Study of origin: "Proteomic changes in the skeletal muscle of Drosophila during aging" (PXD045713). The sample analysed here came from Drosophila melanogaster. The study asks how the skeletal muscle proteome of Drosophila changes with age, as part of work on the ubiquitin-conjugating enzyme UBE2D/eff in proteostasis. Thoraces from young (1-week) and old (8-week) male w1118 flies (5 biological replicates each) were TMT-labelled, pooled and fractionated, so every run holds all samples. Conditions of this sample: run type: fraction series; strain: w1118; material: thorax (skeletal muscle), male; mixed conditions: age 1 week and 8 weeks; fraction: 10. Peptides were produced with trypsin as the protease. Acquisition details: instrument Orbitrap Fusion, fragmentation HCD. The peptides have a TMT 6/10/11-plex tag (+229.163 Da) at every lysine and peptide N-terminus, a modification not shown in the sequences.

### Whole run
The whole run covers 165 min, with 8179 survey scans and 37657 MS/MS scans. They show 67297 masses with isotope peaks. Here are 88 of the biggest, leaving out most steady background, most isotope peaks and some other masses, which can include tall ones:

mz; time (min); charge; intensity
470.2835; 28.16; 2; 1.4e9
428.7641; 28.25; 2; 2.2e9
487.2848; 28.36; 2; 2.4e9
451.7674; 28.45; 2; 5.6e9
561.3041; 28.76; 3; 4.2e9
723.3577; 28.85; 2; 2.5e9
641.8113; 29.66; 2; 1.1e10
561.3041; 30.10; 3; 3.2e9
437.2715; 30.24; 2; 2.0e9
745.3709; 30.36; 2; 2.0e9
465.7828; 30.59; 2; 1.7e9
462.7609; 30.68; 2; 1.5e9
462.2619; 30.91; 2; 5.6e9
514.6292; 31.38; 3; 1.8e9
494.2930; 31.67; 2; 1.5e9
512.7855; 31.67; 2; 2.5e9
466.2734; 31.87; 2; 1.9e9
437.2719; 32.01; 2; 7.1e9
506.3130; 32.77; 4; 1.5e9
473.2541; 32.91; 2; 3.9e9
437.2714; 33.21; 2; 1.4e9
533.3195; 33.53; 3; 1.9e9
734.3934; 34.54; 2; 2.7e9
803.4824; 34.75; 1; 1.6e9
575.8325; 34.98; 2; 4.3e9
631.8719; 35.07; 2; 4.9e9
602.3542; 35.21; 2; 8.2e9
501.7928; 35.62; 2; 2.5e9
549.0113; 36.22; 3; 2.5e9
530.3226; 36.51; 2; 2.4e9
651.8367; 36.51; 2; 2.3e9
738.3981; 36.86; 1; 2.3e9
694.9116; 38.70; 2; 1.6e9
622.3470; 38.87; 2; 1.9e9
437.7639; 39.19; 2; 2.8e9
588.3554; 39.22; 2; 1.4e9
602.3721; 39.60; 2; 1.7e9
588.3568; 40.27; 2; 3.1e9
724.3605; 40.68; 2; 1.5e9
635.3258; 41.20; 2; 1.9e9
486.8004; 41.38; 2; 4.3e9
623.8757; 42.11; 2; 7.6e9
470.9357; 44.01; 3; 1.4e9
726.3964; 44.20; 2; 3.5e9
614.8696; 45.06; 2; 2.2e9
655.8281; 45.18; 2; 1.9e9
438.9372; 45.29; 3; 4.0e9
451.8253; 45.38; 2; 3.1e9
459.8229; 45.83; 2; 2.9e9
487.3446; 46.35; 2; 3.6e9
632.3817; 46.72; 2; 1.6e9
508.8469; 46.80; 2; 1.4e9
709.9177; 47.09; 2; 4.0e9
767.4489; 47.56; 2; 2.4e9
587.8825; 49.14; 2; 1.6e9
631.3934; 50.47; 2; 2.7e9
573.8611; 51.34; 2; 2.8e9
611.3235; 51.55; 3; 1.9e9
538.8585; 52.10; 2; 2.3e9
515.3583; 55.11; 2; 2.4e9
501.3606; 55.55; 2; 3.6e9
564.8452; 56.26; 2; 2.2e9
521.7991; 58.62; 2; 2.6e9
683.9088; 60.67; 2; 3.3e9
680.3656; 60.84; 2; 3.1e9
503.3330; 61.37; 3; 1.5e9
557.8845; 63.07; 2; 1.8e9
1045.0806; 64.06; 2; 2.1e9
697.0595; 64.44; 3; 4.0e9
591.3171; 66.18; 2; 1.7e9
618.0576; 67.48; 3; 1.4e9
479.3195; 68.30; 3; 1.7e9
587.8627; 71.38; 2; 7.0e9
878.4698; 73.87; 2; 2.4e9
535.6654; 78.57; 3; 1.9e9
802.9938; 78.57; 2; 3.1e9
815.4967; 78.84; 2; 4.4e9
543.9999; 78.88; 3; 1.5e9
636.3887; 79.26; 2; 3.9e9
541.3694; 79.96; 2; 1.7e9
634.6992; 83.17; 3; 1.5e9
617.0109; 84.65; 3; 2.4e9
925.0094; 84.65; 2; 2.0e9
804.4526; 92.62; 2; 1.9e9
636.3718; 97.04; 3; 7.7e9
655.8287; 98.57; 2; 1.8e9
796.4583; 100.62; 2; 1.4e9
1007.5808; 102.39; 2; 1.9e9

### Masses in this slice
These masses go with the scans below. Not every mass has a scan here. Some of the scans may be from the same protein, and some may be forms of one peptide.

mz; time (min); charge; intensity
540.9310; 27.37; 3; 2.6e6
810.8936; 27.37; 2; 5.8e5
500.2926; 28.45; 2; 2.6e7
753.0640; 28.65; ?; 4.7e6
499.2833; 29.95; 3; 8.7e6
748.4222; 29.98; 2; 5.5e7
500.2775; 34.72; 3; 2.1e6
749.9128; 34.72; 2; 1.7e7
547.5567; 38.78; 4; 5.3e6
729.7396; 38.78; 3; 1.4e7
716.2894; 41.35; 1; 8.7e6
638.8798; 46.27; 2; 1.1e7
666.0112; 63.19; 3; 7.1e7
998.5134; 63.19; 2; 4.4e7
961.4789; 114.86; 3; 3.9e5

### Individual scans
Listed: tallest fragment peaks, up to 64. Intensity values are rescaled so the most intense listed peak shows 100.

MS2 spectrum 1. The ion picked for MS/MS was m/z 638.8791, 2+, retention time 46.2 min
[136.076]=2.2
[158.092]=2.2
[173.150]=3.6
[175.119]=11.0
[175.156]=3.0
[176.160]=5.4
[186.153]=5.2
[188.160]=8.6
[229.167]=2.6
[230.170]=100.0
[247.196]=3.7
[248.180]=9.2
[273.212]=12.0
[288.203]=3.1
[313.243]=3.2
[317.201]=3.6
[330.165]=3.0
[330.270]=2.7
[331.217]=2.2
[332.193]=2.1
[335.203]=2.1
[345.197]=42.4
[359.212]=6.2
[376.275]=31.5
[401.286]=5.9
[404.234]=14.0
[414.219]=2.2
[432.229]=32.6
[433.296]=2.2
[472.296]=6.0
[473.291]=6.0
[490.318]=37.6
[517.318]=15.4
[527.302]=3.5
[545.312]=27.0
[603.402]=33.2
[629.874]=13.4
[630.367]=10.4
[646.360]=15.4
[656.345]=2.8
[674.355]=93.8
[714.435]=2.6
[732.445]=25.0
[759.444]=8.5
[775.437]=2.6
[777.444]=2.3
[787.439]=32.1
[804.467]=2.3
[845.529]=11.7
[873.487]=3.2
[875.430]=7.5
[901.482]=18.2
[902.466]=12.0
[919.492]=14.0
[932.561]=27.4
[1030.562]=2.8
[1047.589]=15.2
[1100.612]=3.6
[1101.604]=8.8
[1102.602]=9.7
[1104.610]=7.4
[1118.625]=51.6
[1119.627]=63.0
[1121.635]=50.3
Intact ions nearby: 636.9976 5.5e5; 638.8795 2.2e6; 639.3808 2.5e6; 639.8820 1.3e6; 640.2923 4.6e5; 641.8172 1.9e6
Fragment matches:
376.275  y1
490.318  y2
603.402  y3
732.445  y4
845.529  y5
932.561  y6
345.197  b1
432.229  b2
545.312  b3
674.355  b4
787.439  b5
901.482  b6
473.291  y2-NH3
714.435  y4-H2O
414.219  b2-H2O
527.302  b3-H2O
656.345  b4-H2O
317.201  a1
404.234  a2
517.318  a3
646.360  a4
759.444  a5
873.487  a6
629.874  precursor-H2O++
630.367  precursor-NH3++
330.165  int. SLE
230.170  whole tag
First choice: DSLEINK
Probability correct: 99%

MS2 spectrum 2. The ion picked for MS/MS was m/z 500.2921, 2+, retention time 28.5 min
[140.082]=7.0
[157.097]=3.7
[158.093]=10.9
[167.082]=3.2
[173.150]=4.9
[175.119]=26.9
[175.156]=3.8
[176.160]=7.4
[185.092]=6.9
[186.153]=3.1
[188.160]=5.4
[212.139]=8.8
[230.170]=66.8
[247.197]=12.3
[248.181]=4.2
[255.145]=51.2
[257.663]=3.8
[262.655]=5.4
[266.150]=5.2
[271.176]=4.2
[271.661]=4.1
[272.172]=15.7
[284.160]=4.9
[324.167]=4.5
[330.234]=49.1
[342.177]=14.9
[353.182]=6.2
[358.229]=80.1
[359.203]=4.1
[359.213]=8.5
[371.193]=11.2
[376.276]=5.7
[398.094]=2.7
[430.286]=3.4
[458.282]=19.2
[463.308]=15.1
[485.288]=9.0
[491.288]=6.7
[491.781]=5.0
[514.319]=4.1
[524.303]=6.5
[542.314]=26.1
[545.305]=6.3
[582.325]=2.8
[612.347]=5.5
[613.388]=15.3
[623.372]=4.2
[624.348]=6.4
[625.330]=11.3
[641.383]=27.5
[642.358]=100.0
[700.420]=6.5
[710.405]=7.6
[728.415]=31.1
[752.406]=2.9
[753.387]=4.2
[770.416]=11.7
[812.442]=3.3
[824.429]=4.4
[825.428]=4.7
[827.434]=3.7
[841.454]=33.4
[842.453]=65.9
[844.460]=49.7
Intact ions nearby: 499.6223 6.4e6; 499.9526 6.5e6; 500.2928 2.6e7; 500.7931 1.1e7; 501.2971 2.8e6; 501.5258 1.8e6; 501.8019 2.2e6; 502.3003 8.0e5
Fragment matches:
175.119  y1
272.172  y2
359.203  y3
545.305  y5
642.358  y6
358.229  b1
542.314  b3
641.383  b4
728.415  b5
158.093  y1-NH3
255.145  y2-NH3
342.177  y3-NH3
625.330  y6-NH3
524.303  b3-H2O
623.372  b4-H2O
710.405  b5-H2O
330.234  a1
514.319  a3
613.388  a4
700.420  a5
491.288  precursor-H2O++
491.781  precursor-NH3++
157.097  int. PS-CO
167.082  int. PS-H2O
185.092  int. PS
266.150  int. PSV-H2O
284.160  int. PSV
371.193  int. PSVS
230.170  whole tag
First choice: QPSVSPR
Probability correct: 95%

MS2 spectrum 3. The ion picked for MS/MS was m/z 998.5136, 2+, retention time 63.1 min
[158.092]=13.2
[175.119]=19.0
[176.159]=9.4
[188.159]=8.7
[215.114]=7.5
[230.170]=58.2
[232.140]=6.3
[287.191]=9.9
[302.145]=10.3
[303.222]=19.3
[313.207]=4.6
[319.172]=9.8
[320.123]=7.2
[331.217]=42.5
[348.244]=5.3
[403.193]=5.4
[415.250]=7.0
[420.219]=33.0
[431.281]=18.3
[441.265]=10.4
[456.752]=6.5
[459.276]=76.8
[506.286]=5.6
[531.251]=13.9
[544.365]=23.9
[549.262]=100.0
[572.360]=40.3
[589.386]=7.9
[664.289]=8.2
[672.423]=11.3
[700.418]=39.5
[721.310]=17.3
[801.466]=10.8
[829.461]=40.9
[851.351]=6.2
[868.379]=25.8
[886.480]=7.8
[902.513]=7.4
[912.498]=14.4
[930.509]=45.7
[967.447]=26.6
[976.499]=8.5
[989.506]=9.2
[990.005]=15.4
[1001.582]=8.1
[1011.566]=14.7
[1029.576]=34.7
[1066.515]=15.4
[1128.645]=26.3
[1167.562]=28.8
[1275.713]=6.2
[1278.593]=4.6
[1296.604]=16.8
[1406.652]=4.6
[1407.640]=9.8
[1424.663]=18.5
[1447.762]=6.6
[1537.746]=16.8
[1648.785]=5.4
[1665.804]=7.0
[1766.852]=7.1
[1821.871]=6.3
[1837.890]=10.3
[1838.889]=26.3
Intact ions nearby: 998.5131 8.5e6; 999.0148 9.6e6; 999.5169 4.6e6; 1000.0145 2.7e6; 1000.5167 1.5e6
Fragment matches:
175.119  y1
232.140  y2
319.172  y3
420.219  y4
549.262  y5
664.289  y6
721.310  y7
868.379  y8
967.447  y9
1066.515  y10
1167.562  y11
1296.604  y12
1424.663  y13
1537.746  y14
1665.804  y15
331.217  b1
459.276  b2
572.360  b3
700.418  b4
829.461  b5
930.509  b6
1029.576  b7
1128.645  b8
1275.713  b9
1447.762  b11
158.092  y1-NH3
215.114  y2-NH3
302.145  y3-NH3
403.193  y4-NH3
531.251  y5-H2O
851.351  y8-NH3
1278.593  y12-H2O
1406.652  y13-H2O
1407.640  y13-NH3
1648.785  y15-NH3
441.265  b2-H2O
912.498  b6-H2O
1011.566  b7-H2O
303.222  a1
431.281  a2
544.365  a3
672.423  a4
801.466  a5
902.513  a6
1001.582  a7
989.506  precursor-H2O++
990.005  precursor-NH3++
320.123  int. FGD
230.170  whole tag
First choice: TQLQETVVFGDETSGR
Probability correct: 99%

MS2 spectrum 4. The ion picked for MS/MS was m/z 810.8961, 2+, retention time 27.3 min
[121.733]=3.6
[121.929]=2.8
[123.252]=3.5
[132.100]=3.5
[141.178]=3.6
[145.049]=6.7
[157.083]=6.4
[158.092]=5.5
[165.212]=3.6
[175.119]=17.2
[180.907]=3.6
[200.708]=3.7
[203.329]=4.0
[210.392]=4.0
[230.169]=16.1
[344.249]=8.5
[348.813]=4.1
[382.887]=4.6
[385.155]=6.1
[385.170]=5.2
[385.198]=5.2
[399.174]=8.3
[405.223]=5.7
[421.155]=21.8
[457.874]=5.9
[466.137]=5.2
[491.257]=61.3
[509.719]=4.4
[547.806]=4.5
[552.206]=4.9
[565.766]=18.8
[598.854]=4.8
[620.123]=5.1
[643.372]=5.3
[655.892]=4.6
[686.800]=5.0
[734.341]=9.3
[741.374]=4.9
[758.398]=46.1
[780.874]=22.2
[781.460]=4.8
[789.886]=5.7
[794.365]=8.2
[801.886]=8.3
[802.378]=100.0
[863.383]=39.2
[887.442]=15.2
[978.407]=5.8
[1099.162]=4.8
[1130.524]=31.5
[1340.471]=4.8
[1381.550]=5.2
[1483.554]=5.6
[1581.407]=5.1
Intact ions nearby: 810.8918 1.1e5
Fragment matches:
175.119  y1
491.257  y4
734.341  y6
863.383  y7
978.407  y8
643.372  b3
758.398  b4
887.442  b5
1130.524  b7
565.766  b7++
158.092  y1-NH3
741.374  b4-NH3
801.886  precursor-H2O++
802.378  precursor-NH3++
230.169  whole tag
First choice: REQDEQDSQTR
Probability correct: 90%

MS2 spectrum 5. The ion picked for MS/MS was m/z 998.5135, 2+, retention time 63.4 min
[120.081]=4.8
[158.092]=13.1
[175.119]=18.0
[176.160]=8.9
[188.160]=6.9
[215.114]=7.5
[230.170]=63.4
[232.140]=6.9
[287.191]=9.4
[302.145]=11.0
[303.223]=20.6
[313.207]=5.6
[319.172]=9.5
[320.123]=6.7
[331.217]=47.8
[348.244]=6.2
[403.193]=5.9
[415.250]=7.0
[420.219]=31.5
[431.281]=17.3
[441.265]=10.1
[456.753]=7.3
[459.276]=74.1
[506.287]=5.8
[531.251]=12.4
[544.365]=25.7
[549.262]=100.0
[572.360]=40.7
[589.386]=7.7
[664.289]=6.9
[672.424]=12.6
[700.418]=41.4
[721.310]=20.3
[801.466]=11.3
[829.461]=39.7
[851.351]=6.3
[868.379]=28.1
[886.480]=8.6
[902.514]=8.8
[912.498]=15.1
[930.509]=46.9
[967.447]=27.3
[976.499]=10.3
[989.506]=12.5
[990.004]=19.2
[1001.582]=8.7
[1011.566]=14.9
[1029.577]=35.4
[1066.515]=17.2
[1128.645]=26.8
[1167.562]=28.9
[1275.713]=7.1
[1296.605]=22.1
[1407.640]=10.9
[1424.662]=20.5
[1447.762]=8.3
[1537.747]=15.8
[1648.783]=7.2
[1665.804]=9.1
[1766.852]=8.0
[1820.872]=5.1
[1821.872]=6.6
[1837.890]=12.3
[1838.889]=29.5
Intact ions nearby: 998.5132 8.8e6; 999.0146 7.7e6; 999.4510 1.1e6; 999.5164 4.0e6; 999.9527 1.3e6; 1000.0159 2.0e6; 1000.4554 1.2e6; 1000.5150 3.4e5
Same precursor as scan 3 and at about the same time. Recurring here: that scan's y8, y9, y10, y11, y12, y13, y14 and y15.
Fragment matches:
175.119  y1
232.140  y2
319.172  y3
420.219  y4
549.262  y5
664.289  y6
721.310  y7
868.379  y8
967.447  y9
1066.515  y10
1167.562  y11
1296.605  y12
1424.662  y13
1537.747  y14
1665.804  y15
331.217  b1
459.276  b2
572.360  b3
700.418  b4
829.461  b5
930.509  b6
1029.577  b7
1128.645  b8
1275.713  b9
1447.762  b11
158.092  y1-NH3
215.114  y2-NH3
302.145  y3-NH3
403.193  y4-NH3
531.251  y5-H2O
851.351  y8-NH3
1407.640  y13-NH3
1648.783  y15-NH3
441.265  b2-H2O
912.498  b6-H2O
1011.566  b7-H2O
303.223  a1
431.281  a2
544.365  a3
672.424  a4
801.466  a5
902.514  a6
1001.582  a7
989.506  precursor-H2O++
990.004  precursor-NH3++
320.123  int. FGD
120.081  immonium F
230.170  whole tag
First choice: TQLQETVVFGDETSGR
Probability correct: 99%

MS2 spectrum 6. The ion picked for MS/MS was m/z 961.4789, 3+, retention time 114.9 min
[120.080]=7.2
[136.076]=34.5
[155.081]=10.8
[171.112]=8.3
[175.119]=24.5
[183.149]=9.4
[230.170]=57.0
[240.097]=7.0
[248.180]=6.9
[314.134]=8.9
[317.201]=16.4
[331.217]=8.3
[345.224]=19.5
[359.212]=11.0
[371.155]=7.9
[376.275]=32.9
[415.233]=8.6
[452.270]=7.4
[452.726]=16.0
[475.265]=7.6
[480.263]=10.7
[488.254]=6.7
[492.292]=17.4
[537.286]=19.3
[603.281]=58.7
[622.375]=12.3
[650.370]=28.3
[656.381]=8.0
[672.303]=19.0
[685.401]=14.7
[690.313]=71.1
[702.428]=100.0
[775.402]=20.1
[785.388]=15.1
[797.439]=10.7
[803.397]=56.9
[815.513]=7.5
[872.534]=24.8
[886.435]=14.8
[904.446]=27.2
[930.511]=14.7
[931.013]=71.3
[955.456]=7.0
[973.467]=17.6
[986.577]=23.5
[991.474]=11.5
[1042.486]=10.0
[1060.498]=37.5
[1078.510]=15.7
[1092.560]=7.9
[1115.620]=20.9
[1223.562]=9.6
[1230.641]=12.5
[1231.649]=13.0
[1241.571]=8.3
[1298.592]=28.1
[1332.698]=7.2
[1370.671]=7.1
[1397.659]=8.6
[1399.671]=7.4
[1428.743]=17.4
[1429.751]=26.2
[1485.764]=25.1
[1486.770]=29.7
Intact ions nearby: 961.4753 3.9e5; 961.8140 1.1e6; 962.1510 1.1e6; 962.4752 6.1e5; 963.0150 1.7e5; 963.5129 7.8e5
Fragment matches:
175.119  y1
345.224  y3
492.292  y4
702.428  y6
815.513  y7
872.534  y8
986.577  y9
1115.620  y10
1230.641  y11
1428.743  y13
1485.764  y14
359.212  b1
488.254  b2
603.281  b3
690.313  b4
803.397  b5
904.446  b6
991.474  b7
1078.510  b8
1241.571  b9
1298.592  b10
1397.659  b11
475.265  y4-NH3
685.401  y6-NH3
672.303  b4-H2O
785.388  b5-H2O
886.435  b6-H2O
973.467  b7-H2O
1060.498  b8-H2O
1223.562  b9-H2O
331.217  a1
775.402  a5
155.081  int. GP
171.112  int. GL
314.134  int. PTD
371.155  int. GPTD
415.233  int. PLFG
120.080  immonium F
136.076  immonium Y
230.170  whole tag
1231.649  y11 M+1
1429.751  y13 M+1
1486.770  y14 M+1
First choice: EEDSITSSYGVGPTDENGLPLFGIR
Probability correct: 99%

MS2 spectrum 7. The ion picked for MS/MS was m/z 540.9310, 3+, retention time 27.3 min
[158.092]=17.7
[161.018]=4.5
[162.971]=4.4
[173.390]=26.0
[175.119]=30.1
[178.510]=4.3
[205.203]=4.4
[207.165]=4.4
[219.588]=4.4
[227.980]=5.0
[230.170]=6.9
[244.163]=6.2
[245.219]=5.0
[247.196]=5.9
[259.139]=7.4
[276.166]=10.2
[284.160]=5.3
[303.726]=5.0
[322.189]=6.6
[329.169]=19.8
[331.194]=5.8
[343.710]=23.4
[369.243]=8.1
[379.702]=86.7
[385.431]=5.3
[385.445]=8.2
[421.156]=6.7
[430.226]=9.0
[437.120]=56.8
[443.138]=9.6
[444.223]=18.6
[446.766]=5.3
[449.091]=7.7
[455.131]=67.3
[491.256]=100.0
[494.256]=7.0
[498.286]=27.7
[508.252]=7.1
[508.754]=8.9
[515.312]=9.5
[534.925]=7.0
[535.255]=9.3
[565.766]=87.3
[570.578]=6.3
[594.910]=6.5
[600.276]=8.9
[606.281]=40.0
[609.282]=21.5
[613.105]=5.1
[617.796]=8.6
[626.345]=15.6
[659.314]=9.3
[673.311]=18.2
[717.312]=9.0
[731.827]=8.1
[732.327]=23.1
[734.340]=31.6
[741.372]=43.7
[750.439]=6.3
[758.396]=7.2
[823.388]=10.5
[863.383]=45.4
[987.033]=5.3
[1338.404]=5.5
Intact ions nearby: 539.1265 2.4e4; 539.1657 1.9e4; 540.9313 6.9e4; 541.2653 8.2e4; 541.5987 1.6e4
Same neutral mass as scan 4, at another charge and at about the same time. The peaks in common include scan 4's b4, b7++, y1, y4, y6 and y7.
Fragment matches:
175.119  y1
276.166  y2
491.256  y4
606.281  y5
734.340  y6
863.383  y7
515.312  b2
322.189  b3++
758.396  b4
379.702  b4++
444.223  b5++
508.252  b6++
565.766  b7++
609.282  b8++
673.311  b9++
158.092  y1-NH3
259.139  y2-NH3
717.312  y6-NH3
498.286  b2-NH3
626.345  b3-NH3
741.372  b4-NH3
600.276  b8-H2O++
534.925  precursor-H2O+++
535.255  precursor-NH3+++
230.170  whole tag
508.754  b6++ M+1
First choice: REQDEQDSQTR
Probability correct: 99%

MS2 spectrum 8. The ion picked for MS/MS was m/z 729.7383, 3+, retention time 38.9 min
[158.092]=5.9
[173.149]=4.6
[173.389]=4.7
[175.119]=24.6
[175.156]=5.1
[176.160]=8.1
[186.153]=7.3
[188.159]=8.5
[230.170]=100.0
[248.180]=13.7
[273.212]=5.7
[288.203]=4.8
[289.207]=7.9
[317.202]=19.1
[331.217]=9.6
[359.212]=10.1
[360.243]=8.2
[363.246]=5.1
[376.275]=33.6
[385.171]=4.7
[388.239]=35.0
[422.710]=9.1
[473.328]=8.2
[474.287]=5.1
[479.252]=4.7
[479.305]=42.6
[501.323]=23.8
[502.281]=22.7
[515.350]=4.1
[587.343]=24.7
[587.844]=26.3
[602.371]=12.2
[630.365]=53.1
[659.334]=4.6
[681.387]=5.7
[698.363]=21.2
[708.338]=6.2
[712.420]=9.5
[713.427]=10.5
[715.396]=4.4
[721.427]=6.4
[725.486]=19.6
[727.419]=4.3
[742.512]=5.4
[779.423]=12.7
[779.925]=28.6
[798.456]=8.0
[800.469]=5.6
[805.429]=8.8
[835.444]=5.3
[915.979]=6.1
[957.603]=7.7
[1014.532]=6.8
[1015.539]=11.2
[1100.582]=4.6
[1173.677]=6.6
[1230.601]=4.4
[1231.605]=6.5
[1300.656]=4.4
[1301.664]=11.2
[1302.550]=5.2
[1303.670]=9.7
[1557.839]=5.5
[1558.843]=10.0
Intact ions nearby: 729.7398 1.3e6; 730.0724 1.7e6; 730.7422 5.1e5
Fragment matches:
376.275  y1
742.512  y4
957.603  y6
479.305  y6++
1173.677  y8
587.343  y8++
1557.839  y12
779.423  y12++
317.202  b1
388.239  b2
501.323  b3
630.365  b4
727.419  b5
798.456  b6
1014.532  b8
1230.601  b10
515.350  y2-NH3
725.486  y4-NH3
363.246  y4-NH3++
289.207  a1
360.243  a2
473.328  a3
602.371  a4
385.171  int. PATD
230.170  whole tag
587.844  y8++ M+1
1231.605  b10 M+1
1558.843  y12 M+1
First choice: SAIEPATDTDSQPIRK
Probability correct: 99%

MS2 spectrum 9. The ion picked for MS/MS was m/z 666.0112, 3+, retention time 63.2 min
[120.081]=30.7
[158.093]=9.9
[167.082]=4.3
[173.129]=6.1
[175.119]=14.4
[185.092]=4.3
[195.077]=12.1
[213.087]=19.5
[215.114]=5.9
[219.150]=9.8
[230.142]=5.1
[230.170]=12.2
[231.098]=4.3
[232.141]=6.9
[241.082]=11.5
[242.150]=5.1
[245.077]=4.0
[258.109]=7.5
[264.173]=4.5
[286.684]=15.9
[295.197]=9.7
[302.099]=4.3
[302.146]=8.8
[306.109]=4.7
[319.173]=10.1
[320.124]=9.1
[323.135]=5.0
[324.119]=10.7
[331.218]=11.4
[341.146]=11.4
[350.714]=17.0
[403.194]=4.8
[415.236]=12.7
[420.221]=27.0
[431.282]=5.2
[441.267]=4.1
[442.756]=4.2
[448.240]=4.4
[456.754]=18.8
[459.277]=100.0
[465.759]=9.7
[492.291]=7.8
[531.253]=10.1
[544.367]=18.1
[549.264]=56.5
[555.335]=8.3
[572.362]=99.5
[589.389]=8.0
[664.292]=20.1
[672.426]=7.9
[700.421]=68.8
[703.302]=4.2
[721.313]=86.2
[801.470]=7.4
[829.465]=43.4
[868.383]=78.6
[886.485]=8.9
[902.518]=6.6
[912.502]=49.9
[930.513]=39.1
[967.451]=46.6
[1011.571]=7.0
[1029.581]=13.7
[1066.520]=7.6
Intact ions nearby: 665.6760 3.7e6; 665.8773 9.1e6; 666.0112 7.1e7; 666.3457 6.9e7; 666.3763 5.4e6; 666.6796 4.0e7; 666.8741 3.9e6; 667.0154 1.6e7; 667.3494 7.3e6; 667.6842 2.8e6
Same neutral mass as scan 5, in a different charge state and at about the same time. Recurring here: scan 5's y3, y4, y5, y6, y7, y8, y9 and y10.
Fragment matches:
175.119  y1
232.141  y2
319.173  y3
420.221  y4
549.264  y5
664.292  y6
721.313  y7
868.383  y8
967.451  y9
1066.520  y10
331.218  b1
459.277  b2
572.362  b3
700.421  b4
829.465  b5
930.513  b6
1029.581  b7
158.093  y1-NH3
215.114  y2-NH3
302.146  y3-NH3
403.194  y4-NH3
531.253  y5-H2O
703.302  y7-H2O
441.267  b2-H2O
555.335  b3-NH3
912.502  b6-H2O
1011.571  b7-H2O
431.282  a2
544.367  a3
672.426  a4
801.470  a5
902.518  a6
213.087  int. ET-H2O
231.098  int. ET
242.150  int. QL
245.077  int. DE
258.109  int. QE
302.099  int. GDE
320.124  int. FGD
120.081  immonium F
230.170  whole tag
First choice: TQLQETVVFGDETSGR
Probability correct: 99%

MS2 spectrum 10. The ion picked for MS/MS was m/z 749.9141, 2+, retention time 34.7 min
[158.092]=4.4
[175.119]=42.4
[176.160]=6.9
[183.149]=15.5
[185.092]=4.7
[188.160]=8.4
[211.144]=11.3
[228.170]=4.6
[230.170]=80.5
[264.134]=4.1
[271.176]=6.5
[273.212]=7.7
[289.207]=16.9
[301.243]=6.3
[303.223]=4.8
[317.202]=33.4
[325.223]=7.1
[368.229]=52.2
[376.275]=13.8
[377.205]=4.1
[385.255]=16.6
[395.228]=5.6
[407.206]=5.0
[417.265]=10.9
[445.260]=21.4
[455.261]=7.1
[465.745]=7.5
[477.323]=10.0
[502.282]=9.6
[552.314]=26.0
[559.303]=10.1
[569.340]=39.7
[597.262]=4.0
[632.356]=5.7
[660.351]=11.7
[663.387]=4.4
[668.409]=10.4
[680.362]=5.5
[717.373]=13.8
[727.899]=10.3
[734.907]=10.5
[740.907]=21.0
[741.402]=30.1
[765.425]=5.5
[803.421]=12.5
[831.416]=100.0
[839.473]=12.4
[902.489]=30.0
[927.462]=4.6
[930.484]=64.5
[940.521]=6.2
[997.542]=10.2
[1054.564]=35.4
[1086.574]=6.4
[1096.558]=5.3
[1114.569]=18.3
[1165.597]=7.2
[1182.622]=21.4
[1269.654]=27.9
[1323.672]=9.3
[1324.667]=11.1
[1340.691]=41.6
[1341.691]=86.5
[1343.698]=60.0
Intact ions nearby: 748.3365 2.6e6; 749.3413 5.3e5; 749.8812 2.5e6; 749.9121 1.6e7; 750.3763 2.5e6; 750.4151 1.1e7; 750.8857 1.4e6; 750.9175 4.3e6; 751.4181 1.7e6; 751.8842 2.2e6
Fragment matches:
175.119  y1
385.255  y3
569.340  y5
668.409  y6
839.473  y8
940.521  y9
997.542  y10
1054.564  y11
1182.622  y12
317.202  b1
445.260  b2
502.282  b3
559.303  b4
660.351  b5
717.373  b6
831.416  b7
930.484  b8
1114.569  b10
158.092  y1-NH3
271.176  y2-NH3
368.229  y3-NH3
455.261  y4-NH3
552.314  y5-NH3
765.425  y7-NH3
1165.597  y12-NH3
1096.558  b10-H2O
289.207  a1
417.265  a2
632.356  a5
803.421  a7
902.489  a8
1086.574  a10
740.907  precursor-H2O++
741.402  precursor-NH3++
183.149  int. PI-CO
185.092  int. PS
211.144  int. PI
395.228  int. PSPI
230.170  whole tag
First choice: SQGGTGNVPSPIR
Probability correct: 99%

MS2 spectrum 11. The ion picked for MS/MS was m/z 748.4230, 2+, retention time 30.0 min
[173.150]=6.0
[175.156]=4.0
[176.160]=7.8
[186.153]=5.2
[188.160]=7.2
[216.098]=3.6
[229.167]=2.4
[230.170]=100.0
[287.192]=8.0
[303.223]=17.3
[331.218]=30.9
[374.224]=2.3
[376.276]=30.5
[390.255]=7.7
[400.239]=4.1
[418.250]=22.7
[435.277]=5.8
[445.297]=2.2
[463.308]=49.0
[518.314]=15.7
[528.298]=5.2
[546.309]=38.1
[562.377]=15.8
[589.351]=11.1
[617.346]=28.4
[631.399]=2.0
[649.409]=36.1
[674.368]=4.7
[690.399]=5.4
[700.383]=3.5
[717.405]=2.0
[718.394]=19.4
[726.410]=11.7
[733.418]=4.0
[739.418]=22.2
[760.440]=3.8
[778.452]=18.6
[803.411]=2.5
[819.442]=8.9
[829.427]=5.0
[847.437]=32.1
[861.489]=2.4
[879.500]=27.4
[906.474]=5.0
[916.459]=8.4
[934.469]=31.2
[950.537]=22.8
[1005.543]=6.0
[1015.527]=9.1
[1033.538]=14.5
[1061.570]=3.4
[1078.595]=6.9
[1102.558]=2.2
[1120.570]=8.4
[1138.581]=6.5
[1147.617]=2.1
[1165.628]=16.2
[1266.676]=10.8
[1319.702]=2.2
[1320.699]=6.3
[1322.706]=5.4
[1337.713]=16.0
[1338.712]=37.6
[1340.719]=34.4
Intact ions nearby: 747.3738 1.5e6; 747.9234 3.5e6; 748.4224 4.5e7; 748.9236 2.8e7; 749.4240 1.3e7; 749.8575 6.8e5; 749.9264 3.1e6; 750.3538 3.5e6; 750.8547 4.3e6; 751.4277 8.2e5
Fragment matches:
376.276  y1
463.308  y2
562.377  y3
649.409  y4
778.452  y5
879.500  y6
950.537  y7
1078.595  y8
1165.628  y9
331.218  b1
418.250  b2
546.309  b3
617.346  b4
718.394  b5
847.437  b6
934.469  b7
1033.538  b8
1120.570  b9
445.297  y2-H2O
631.399  y4-H2O
760.440  y5-H2O
861.489  y6-H2O
1061.570  y8-NH3
1147.617  y9-H2O
400.239  b2-H2O
528.298  b3-H2O
700.383  b5-H2O
829.427  b6-H2O
916.459  b7-H2O
1015.527  b8-H2O
1102.558  b9-H2O
303.223  a1
390.255  a2
518.314  a3
589.351  a4
690.399  a5
819.442  a6
906.474  a7
1005.543  a8
739.418  precursor-H2O++
216.098  int. SQ
230.170  whole tag
First choice: TSQATESVSK
Probability correct: 99%

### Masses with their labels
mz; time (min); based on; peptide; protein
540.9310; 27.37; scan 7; REQDEQDSQTR; Uncharacterized protein, isoform T (M9PDW8)
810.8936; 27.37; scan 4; REQDEQDSQTR; Uncharacterized protein, isoform T (M9PDW8)
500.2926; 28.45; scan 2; QPSVSPR; Uncharacterized protein, isoform T (M9PDW8)
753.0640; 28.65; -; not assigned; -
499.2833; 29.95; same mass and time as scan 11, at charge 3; TSQATESVSK; Uncharacterized protein, isoform T (M9PDW8)
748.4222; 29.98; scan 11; TSQATESVSK; Uncharacterized protein, isoform T (M9PDW8)
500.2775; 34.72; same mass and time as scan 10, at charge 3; SQGGTGNVPSPIR; Uncharacterized protein, isoform T (M9PDW8)
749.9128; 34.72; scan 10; SQGGTGNVPSPIR; Uncharacterized protein, isoform T (M9PDW8)
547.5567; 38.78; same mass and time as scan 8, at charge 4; SAIEPATDTDSQPIRK; Uncharacterized protein, isoform T (M9PDW8)
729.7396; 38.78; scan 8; SAIEPATDTDSQPIRK; Uncharacterized protein, isoform T (M9PDW8)
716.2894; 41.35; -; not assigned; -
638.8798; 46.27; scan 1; DSLEINK; Uncharacterized protein, isoform T (M9PDW8)
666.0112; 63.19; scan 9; TQLQETVVFGDETSGR; Uncharacterized protein, isoform T (M9PDW8)
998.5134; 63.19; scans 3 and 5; TQLQETVVFGDETSGR; Uncharacterized protein, isoform T (M9PDW8)
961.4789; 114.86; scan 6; EEDSITSSYGVGPTDENGLPLFGIR; Uncharacterized protein, isoform T (M9PDW8)

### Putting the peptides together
- Scans 1, 2, 3, 4, 5, 6, 7, 8, 9, 10 and 11: 8 peptides of Uncharacterized protein, isoform T (CG3950, M9PDW8). These scans cover residues 190-205, 424-434, 921-936, 1141-1147, 1751-1763, 2536-2542, 2829-2853 and 3262-3271 of its 5182 residues.